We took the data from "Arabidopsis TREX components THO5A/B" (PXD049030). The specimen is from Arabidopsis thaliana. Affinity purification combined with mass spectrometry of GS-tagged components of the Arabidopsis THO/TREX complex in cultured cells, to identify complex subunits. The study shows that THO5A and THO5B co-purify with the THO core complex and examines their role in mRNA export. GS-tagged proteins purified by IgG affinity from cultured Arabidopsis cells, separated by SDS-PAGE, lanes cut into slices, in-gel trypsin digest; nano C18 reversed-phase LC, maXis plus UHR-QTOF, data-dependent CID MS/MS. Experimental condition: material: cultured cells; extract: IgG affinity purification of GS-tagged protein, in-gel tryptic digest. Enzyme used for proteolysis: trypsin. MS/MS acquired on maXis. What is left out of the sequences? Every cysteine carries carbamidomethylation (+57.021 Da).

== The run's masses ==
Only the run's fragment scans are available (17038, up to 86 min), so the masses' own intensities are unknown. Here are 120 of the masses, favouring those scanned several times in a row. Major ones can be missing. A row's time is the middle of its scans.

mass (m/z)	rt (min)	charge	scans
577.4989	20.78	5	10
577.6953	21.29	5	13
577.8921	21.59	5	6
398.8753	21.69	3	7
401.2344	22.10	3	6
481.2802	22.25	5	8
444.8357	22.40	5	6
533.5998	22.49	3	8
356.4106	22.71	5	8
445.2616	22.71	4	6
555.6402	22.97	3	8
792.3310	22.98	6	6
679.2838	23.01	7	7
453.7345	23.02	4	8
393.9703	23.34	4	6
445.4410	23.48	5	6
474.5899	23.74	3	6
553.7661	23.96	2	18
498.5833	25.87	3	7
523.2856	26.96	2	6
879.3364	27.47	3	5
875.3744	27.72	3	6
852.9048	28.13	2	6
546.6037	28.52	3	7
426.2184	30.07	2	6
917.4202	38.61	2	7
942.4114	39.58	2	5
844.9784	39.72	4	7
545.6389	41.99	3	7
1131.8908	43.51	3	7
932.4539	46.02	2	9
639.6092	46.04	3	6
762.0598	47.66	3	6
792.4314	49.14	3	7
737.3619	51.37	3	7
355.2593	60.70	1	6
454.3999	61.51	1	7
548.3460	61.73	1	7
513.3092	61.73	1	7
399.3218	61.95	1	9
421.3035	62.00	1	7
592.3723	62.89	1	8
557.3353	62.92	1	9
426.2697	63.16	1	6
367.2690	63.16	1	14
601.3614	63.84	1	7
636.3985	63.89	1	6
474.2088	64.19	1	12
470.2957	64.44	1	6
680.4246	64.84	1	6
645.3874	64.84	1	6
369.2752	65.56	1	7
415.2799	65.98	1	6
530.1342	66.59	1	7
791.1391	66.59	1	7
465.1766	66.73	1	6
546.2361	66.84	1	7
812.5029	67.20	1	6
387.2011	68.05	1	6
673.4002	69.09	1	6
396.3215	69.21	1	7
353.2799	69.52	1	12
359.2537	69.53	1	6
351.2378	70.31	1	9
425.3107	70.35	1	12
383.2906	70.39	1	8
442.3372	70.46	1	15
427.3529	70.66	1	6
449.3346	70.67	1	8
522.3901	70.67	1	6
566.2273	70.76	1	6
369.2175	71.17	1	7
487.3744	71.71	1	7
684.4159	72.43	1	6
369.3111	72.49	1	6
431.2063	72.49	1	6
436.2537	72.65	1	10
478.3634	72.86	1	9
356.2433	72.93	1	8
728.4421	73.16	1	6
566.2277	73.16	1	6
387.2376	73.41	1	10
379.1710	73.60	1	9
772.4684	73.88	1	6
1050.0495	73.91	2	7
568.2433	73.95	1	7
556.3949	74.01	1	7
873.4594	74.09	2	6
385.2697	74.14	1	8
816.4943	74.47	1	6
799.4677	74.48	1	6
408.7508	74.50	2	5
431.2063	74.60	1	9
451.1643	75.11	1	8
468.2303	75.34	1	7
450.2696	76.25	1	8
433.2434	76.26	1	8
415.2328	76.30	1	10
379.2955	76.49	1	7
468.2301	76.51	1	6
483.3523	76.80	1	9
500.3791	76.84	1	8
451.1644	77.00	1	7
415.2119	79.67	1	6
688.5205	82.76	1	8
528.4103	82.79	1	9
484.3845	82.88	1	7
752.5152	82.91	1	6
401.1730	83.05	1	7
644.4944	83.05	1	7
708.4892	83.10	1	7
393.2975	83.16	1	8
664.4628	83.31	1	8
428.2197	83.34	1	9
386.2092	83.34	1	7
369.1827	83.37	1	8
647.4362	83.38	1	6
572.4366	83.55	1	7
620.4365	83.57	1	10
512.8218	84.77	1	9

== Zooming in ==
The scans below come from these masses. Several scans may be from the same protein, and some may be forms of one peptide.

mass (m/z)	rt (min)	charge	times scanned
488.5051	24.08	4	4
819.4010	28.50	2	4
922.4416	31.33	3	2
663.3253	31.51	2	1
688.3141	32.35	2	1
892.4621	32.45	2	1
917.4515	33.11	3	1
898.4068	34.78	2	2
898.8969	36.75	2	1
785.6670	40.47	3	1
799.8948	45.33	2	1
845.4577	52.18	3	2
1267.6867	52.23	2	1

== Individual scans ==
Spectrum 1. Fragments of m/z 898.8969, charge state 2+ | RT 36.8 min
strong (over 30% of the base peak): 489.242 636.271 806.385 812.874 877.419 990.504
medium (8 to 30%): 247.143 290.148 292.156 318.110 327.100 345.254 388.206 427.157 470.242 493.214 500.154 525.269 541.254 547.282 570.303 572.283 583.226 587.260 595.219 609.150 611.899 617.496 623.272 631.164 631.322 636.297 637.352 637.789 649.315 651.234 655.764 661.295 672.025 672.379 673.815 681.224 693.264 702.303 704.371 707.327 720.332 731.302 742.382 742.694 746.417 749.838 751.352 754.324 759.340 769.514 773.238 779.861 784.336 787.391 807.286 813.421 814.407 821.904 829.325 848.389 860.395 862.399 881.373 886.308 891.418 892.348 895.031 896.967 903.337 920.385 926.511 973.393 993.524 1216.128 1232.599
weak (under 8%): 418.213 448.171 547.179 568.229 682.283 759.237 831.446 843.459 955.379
Fragment matches:
290.148	y2 +DR
489.242	y4 +AQ
636.271	y5 +M[Oxidation]
806.385	y7 +GL
877.419	y8 +A
990.504	y9 +L
1232.599	y11 +NQ
812.874	y14^2+ +YNN[Deamidated]
807.286	b7
920.385	b8 +L
742.382	y7-CH4SO
813.421	y8-CH4SO
860.395	y8-NH3
926.511	y9-CH4SO
318.110	b3-H2O
547.179	b5-H2O
903.337	b8-NH3
973.393	b9-H2O
Assignment: GDYNN[Deamidated]NQLAGLM[Oxidation]AQDR (prob. 60%) or GDYN[Deamidated]NNQLAGLM[Oxidation]AQDR (prob. 30%) or GDYNNN[Deamidated]QLAGLM[Oxidation]AQDR (prob. 5%)
Source protein: ESP1 (AXX17_At1g68120, A0A178W8Y4)

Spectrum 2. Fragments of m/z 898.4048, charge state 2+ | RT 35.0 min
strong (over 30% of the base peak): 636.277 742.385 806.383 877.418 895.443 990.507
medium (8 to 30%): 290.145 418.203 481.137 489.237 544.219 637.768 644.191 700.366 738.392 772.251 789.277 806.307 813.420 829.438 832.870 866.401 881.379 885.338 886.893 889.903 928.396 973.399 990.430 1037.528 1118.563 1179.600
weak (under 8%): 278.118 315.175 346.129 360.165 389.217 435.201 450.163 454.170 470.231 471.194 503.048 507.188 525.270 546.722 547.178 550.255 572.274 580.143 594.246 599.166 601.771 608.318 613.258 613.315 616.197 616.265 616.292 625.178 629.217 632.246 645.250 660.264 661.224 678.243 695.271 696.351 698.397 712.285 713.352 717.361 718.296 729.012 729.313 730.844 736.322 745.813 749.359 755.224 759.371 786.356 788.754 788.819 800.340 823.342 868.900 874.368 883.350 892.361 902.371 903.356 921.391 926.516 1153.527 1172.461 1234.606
Fragment matches:
290.145	y2 +DR
418.203	y3 +Q
489.237	y4 +A
636.277	y5 +M[Oxidation]
749.359	y6 +L
806.383	y7 +G
877.418	y8 +A
990.507	y9 +L
1118.563	y10 +Q
730.844	y13^2+ +NNN
450.163	b4
678.243	b6 +NN
806.307	b7 +Q
990.430	b9 +LA
572.274	y5-CH4SO
742.385	y7-CH4SO
813.420	y8-CH4SO
547.178	b5-NH3
661.224	b6-NH3
789.277	b7-NH3
902.371	b8-NH3
973.399	b9-NH3
866.401	p-CH4SO^2+
889.903	p-NH3^2+
471.194	int. NNNQ
Assignment: GDYNNNQLAGLM[Oxidation]AQDR (prob. 99%)
Source protein: ESP1 (AXX17_At1g68120, A0A178W8Y4)

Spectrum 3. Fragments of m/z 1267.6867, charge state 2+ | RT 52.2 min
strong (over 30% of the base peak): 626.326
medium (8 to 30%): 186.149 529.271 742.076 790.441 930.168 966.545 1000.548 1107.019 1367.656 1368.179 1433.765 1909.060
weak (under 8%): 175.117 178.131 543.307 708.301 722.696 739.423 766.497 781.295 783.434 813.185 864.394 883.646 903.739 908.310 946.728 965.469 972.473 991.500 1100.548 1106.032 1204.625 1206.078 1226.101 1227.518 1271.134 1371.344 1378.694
Fragment matches:
175.117	y1 +R
529.271	y4 +PEQ
626.326	y5 +P
739.423	y6 +L
966.545	y8 +NL
1433.765	y12
1000.548	b9
1909.060	b17
Assignment: ALLQQVM[Oxidation]SLTPEQINLLPPEQR (prob. 90%)
Source protein: ESP1 (AXX17_At1g68120, A0A178W8Y4)

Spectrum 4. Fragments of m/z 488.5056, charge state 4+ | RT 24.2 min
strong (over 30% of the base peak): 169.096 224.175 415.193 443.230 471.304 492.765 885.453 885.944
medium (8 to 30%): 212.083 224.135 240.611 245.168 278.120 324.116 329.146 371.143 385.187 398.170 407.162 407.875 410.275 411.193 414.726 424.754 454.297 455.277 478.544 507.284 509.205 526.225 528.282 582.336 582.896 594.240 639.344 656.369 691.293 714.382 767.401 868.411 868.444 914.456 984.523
Fragment matches:
471.304	y4
714.382	y6 +NE
885.453	y8 +GN
443.230	y8^2+
984.523	y9 +V
492.765	y9^2+
528.282	y10^2+ +A
410.275	b4
639.344	b6 +ND
767.401	b7 +Q
582.336	y5-H2O
224.175	b2-H2O
169.096	int. PA
329.146	int. QEA
526.225	int. PANDQ
Assignment: KLPANDQEAVGNNEPAKR (prob. 99%)
Source protein: SAP domain-containing protein (AXX17_At4g45060, A0A178V0X9)

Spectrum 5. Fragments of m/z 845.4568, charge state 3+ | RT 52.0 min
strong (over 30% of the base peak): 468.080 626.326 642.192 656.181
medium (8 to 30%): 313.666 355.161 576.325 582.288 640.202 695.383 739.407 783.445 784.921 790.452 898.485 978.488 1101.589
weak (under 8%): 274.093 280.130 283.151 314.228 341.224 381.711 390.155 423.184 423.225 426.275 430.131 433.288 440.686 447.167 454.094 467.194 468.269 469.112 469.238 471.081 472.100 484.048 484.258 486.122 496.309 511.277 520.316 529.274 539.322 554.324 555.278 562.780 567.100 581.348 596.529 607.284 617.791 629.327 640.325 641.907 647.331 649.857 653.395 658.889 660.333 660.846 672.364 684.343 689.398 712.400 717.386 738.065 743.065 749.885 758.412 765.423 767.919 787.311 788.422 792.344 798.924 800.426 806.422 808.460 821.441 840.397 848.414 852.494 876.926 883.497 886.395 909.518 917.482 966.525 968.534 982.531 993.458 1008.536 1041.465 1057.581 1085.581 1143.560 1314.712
Same neutral mass as scan 3, at another charge and at about the same time. The peaks in common include scan 3's y4, y5, y6 and y8.
Fragment matches:
529.274	y4
626.326	y5 +P
313.666	y5^2+
739.407	y6 +L
852.494	y7 +L
966.525	y8 +N
717.386	y12^2+
767.919	y13^2+ +T
426.275	b4
554.324	b5 +Q
653.395	b6 +V
800.426	b7 +M[Oxidation]
1101.589	b10 +SLT
982.531	b9-H2O
355.161	int. PEQ
582.288	int. PEQIN
Assignment: ALLQQVM[Oxidation]SLTPEQINLLPPEQR (prob. 99%)
Source protein: ESP1 (AXX17_At1g68120, A0A178W8Y4)

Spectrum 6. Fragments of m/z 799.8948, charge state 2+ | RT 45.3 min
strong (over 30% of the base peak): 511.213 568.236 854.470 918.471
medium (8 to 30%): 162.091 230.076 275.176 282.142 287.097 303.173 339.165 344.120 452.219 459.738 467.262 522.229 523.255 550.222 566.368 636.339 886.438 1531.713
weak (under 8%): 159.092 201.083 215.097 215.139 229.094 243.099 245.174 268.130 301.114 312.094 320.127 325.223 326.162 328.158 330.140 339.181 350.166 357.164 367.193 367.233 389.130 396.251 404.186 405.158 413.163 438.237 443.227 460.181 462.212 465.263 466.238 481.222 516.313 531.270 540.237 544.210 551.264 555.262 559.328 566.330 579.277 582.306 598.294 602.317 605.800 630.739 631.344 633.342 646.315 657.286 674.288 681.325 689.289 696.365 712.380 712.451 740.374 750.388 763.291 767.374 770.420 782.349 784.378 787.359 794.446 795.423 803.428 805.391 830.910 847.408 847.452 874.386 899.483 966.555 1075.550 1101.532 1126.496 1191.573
Fragment matches:
452.219	y4
523.255	y5 +A
636.339	y6 +L
750.388	y7 +N
918.471	y9 +PA
459.738	y9^2+
282.142	b3 +[Gln->pyro-Glu]-QIG
339.165	b4 +G
511.213	b6 +DG
568.236	b7 +G
681.325	b8 +L
854.470	y9-CH4SO
550.222	b7-H2O
540.237	a7
230.076	int. GGD
287.097	int. GGDG
467.262	int. PANLA
Assignment: [Gln->pyro-Glu]-QIGGDGGLPANLAGM[Oxidation]TK (prob. 99%)
Source protein: ESP1 (AXX17_At1g68120, A0A178W8Y4)

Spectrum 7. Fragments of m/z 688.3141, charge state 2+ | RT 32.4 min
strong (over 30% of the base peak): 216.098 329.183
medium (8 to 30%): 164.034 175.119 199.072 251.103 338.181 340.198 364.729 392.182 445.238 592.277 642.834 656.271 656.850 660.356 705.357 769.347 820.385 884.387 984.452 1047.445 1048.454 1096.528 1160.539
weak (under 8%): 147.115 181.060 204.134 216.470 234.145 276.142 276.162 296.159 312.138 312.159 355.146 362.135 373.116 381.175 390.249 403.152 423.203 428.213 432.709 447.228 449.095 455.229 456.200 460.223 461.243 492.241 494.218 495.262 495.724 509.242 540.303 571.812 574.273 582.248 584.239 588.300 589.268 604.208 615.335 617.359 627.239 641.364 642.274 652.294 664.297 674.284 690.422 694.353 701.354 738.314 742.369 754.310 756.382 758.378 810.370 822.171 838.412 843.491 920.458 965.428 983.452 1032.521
Fragment matches:
147.115	y1 +K
509.242	y4 +SQM[Oxidation]
656.271	y5 +M[Oxidation]
769.347	y6 +I
884.387	y7 +D
1047.445	y8 +Y
1160.539	y9 +L
216.098	b2 +SQ
329.183	b3 +L
492.241	b4 +Y
592.277	y5-CH4SO
705.357	y6-CH4SO
820.385	y7-CH4SO
983.452	y8-CH4SO
199.072	b2-NH3
312.159	b3-NH3
589.268	b5-H2O
392.182	int. LYD
Assignment: SQLYDIM[Oxidation]SQM[Oxidation]K (prob. 99%)
Source protein: ESP1 (AXX17_At1g68120, A0A178W8Y4)

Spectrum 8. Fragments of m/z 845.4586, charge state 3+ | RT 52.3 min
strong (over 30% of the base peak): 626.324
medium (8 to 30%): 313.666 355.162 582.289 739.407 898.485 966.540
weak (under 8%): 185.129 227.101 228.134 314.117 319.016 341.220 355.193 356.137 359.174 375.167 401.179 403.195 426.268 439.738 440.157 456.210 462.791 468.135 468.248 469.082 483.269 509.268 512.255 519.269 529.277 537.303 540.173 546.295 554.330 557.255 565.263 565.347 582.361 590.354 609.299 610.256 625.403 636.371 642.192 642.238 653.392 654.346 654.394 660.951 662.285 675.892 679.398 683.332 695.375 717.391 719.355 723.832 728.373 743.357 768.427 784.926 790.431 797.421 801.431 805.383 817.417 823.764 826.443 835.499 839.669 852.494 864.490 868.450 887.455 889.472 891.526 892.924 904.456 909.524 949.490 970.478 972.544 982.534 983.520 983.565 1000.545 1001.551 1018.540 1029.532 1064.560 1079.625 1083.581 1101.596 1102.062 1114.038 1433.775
Same neutral mass as scan 3, at another charge and at about the same time. Recurring here: that scan's b9, y4, y5, y6, y8 and y12.
Fragment matches:
529.277	y4
626.324	y5 +P
313.666	y5^2+
739.407	y6 +L
852.494	y7 +L
966.540	y8 +N
1079.625	y9 +I
1433.775	y12 +PEQ
717.391	y12^2+
185.129	b2 +AL
426.268	b4 +LQ
554.330	b5 +Q
653.392	b6 +V
887.455	b8 +M[Oxidation]S
1000.545	b9 +L
1101.596	b10 +T
512.255	y4-NH3
609.299	y5-NH3
537.303	b5-NH3
636.371	b6-NH3
982.534	b9-H2O
983.520	b9-NH3
1083.581	b10-H2O
625.403	a6
227.101	int. PE
228.134	int. QV
341.220	int. INL
355.162	int. PEQ
375.167	int. QVM[Oxidation]
456.210	int. TPEQ
468.248	int. PEQI
582.289	int. PEQIN
695.375	int. PEQINL
Assignment: ALLQQVM[Oxidation]SLTPEQINLLPPEQR (prob. 99%)
Source protein: ESP1 (AXX17_At1g68120, A0A178W8Y4)

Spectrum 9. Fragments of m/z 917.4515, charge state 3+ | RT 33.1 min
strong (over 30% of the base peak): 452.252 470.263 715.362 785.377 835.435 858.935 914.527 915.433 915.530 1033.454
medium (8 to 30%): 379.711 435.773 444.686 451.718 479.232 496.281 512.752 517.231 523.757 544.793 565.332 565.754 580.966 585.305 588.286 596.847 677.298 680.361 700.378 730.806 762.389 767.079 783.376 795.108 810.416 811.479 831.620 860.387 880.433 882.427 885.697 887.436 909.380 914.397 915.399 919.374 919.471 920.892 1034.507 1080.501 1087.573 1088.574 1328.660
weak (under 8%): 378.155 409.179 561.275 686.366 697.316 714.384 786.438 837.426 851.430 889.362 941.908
Fragment matches:
686.366	y6
887.436	y8 +NS
1328.660	y13
810.416	y16^2+ +PPP
858.935	y17^2+ +P
561.275	b5
451.718	b8^2+ +PM[Oxidation]P
1033.454	b9 +M
517.231	b9^2+
565.754	b10^2+ +P
Assignment: HPTPQPM[Oxidation]PMPPPPPSVSANSAQSQPR selected as M+1 (prob. 25%) or HPTPQPMPM[Oxidation]PPPPPSVSANSAQSQPR selected as M+1 (prob. 10%) or another sequence or form (prob. 65%)
Source protein: ESP1 (AXX17_At1g68120, A0A178W8Y4), if the peptide is right

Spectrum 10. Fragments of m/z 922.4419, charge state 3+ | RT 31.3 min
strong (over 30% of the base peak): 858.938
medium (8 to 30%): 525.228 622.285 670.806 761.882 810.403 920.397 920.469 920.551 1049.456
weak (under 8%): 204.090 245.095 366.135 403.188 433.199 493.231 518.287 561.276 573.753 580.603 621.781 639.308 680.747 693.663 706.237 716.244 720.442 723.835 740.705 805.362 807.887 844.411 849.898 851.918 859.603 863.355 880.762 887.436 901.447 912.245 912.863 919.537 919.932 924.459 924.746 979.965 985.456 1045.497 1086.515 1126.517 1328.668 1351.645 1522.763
Fragment matches:
887.436	y8
1045.497	y10 +SA
1328.668	y13 +PSV
1522.763	y15 +PP
761.882	y15^2+
810.403	y16^2+ +P
858.938	y17^2+ +P
561.276	b5
805.362	b7 +PM[Oxidation]
403.188	b7^2+
1049.456	b9 +PM[Oxidation]
525.228	b9^2+
573.753	b10^2+ +P
622.285	b11^2+ +P
670.806	b12^2+ +P
985.456	b9-CH4SO
851.918	b16-H2O^2+
245.095	int. PM[Oxidation]
Assignment: HPTPQPM[Oxidation]PM[Oxidation]PPPPPSVSANSAQSQPR (prob. 90%)
Source protein: ESP1 (AXX17_At1g68120, A0A178W8Y4)

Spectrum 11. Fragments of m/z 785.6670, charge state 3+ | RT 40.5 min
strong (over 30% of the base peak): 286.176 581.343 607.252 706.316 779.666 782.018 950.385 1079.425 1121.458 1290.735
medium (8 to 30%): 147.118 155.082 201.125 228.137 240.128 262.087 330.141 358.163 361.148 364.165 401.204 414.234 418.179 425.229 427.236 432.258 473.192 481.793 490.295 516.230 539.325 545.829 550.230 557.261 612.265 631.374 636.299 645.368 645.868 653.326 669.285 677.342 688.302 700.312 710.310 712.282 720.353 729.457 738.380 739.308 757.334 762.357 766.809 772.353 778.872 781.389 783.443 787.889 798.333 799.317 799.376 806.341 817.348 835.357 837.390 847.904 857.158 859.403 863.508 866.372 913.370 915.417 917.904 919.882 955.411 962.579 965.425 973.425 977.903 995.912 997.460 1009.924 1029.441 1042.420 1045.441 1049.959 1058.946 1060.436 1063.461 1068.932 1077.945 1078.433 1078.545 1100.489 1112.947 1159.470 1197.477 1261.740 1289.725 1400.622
Fragment matches:
1197.477	y10
806.341	y14^2+
977.903	y17^2+ +DLD
1042.420	y18^2+ +E
1077.945	y19^2+ +A
1121.458	y20^2+ +S
201.125	b2 +IS
401.204	b4 +AE
516.230	b5 +D
837.390	b15^2+
1068.932	y19-H2O^2+
1112.947	y20-NH3^2+
779.666	p-H2O^3+
Assignment: ISAEDLDADLDKYHSGDM[Oxidation]ETN (prob. 90%)
Source protein: THO complex subunit 4A (ALY1, Q8L773)

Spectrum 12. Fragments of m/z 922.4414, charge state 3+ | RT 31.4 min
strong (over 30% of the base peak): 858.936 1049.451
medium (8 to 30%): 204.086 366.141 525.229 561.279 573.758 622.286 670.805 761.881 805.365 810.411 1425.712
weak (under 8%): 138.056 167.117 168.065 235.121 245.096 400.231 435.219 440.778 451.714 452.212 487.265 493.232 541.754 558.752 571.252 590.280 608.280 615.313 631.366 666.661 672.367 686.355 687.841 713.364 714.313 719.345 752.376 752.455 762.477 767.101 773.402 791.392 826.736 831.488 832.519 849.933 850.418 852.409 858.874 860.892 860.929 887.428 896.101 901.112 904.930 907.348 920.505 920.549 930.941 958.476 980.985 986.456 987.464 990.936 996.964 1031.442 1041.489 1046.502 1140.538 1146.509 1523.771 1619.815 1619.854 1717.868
Same precursor as scan 10 and at about the same time. Recurring here: that scan's b9^2+, b10^2+, b11^2+, b12^2+, y8, y15^2+, y16^2+ and y17^2+.
Fragment matches:
400.231	y3 +QPR
487.265	y4 +S
615.313	y5 +Q
686.355	y6 +A
773.402	y7 +S
887.428	y8 +N
958.476	y9 +A
1425.712	y14
713.364	y14^2+
761.881	y15^2+ +P
1619.815	y16 +P
810.411	y16^2+
858.936	y17^2+ +P
980.985	y19^2+ +PM[Oxidation]
235.121	b2 +HP
561.279	b5 +TPQ
805.365	b7 +PM[Oxidation]
451.714	b8^2+ +P
1049.451	b9 +M[Oxidation]
525.229	b9^2+
1146.509	b10 +P
573.758	b10^2+
622.286	b11^2+ +P
670.805	b12^2+ +P
719.345	b13^2+ +P
860.929	b16^2+ +PSV
996.964	b19^2+ +SAN
435.219	y8-H2O^2+
849.933	y17-H2O^2+
850.418	y17-NH3^2+
1031.442	b9-H2O
852.409	b16-NH3^2+
930.941	b18-H2O^2+
901.112	p-CH4SO^3+
245.096	int. PM[Oxidation]
Assignment: HPTPQPM[Oxidation]PM[Oxidation]PPPPPSVSANSAQSQPR (prob. 98%)
Source protein: ESP1 (AXX17_At1g68120, A0A178W8Y4)

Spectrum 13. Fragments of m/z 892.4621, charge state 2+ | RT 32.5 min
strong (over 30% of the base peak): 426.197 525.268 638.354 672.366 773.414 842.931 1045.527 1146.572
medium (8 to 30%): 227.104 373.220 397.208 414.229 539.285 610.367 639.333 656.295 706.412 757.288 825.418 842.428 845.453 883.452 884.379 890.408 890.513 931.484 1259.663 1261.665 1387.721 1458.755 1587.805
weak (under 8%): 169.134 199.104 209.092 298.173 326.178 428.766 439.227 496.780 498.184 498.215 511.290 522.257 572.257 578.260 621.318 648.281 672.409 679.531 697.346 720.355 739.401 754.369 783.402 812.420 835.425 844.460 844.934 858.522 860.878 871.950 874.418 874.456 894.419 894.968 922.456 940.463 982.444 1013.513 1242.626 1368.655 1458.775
Fragment matches:
373.220	y3 +TPR
672.366	y6 +PTT
773.414	y7 +T
844.460	y8 +A
931.484	y9 +S
1045.527	y10 +N
1146.572	y11 +T
1259.663	y12 +I
1387.721	y13 +Q
1458.755	y14 +A
1587.805	y15 +E
842.931	y16^2+ +P
397.208	b4
525.268	b5 +Q
638.354	b6 +I
739.401	b7 +T
940.463	b9 +NS
1242.626	y12-NH3
621.318	b6-NH3
835.425	b8-H2O
922.456	b9-H2O
169.134	a2
298.173	a3
883.452	p-H2O^2+
209.092	int. PE-H2O
227.104	int. PE
426.197	int. PEAQ
539.285	int. PEAQI
Assignment: VPEAQITNSATPTTTPR (prob. 99%)
Source protein: SAP domain-containing protein (AXX17_At4g45060, A0A178V0X9)

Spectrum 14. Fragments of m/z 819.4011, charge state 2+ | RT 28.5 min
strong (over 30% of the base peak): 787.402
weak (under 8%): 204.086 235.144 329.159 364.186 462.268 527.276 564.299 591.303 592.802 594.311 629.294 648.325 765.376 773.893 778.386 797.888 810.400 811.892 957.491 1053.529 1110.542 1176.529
Fragment matches: no ion series assigned
Assignment: unidentified

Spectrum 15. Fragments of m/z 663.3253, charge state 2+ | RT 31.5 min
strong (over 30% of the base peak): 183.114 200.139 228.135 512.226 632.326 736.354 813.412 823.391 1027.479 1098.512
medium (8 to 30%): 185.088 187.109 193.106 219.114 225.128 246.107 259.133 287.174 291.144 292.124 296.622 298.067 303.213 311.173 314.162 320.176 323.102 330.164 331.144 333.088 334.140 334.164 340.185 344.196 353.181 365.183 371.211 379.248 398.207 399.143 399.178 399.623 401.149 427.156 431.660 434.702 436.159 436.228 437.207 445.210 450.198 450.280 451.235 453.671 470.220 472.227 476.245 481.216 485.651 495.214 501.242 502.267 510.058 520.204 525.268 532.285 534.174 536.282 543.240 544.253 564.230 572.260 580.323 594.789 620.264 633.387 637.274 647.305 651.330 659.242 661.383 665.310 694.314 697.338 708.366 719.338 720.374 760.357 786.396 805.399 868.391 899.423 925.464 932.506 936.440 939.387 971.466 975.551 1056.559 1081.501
Fragment matches:
736.354	y7
823.391	y8 +S
1027.479	y10 +GF
1098.512	y11 +A
228.135	b2 +NL
936.440	b10
719.338	y7-NH3
1081.501	y11-NH3
200.139	a2
246.107	int. SSA
Assignment: NLAGFSSATSQSR (prob. 70%) or another sequence or form (prob. 30%)
Source protein: U4/U6 small nuclear ribonucleoprotein Prp31 homolog (PRP31, Q8RXN6), if the peptide is right

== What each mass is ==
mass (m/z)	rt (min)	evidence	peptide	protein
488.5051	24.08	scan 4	KLPANDQEAVGNNEPAKR	SAP domain-containing protein (A0A178V0X9)
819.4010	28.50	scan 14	no label	-
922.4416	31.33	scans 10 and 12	HPTPQPM[Oxidation]PM[Oxidation]PPPPPSVSANSAQSQPR	ESP1 (A0A178W8Y4)
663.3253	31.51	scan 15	NLAGFSSATSQSR (uncertain)	PRP31, if the peptide is right
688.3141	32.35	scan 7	SQLYDIM[Oxidation]SQM[Oxidation]K	ESP1 (A0A178W8Y4)
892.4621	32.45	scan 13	VPEAQITNSATPTTTPR	SAP domain-containing protein (A0A178V0X9)
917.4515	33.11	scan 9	HPTPQPM[Oxidation]PMPPPPPSVSANSAQSQPR selected as M+1 (only a guess)	ESP1 (A0A178W8Y4), if the peptide is right
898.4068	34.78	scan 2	GDYNNNQLAGLM[Oxidation]AQDR	ESP1 (A0A178W8Y4)
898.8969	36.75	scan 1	GDYNN[Deamidated]NQLAGLM[Oxidation]AQDR (site uncertain)	ESP1 (A0A178W8Y4)
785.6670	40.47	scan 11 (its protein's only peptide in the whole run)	ISAEDLDADLDKYHSGDM[Oxidation]ETN	ALY1 (rests on one peptide)
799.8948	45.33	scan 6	[Gln->pyro-Glu]-QIGGDGGLPANLAGM[Oxidation]TK	ESP1 (A0A178W8Y4)
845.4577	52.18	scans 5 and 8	ALLQQVM[Oxidation]SLTPEQINLLPPEQR	ESP1 (A0A178W8Y4)
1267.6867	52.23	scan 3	ALLQQVM[Oxidation]SLTPEQINLLPPEQR	ESP1 (A0A178W8Y4)

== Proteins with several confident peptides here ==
- Scans 1, 2, 3, 5, 6, 7, 8, 10 and 12: 5 peptides of ESP1 (AXX17_At1g68120, A0A178W8Y4). These scans cover residues 5-32, 125-150, 291-306 and 355-376 of its 388 residues. Scan 9 may belong here too.
- Scans 4 and 13: 2 peptides of SAP domain-containing protein (AXX17_At4g45060, A0A178V0X9). These scans cover residues 380-397 and 407-423 of its 635 residues.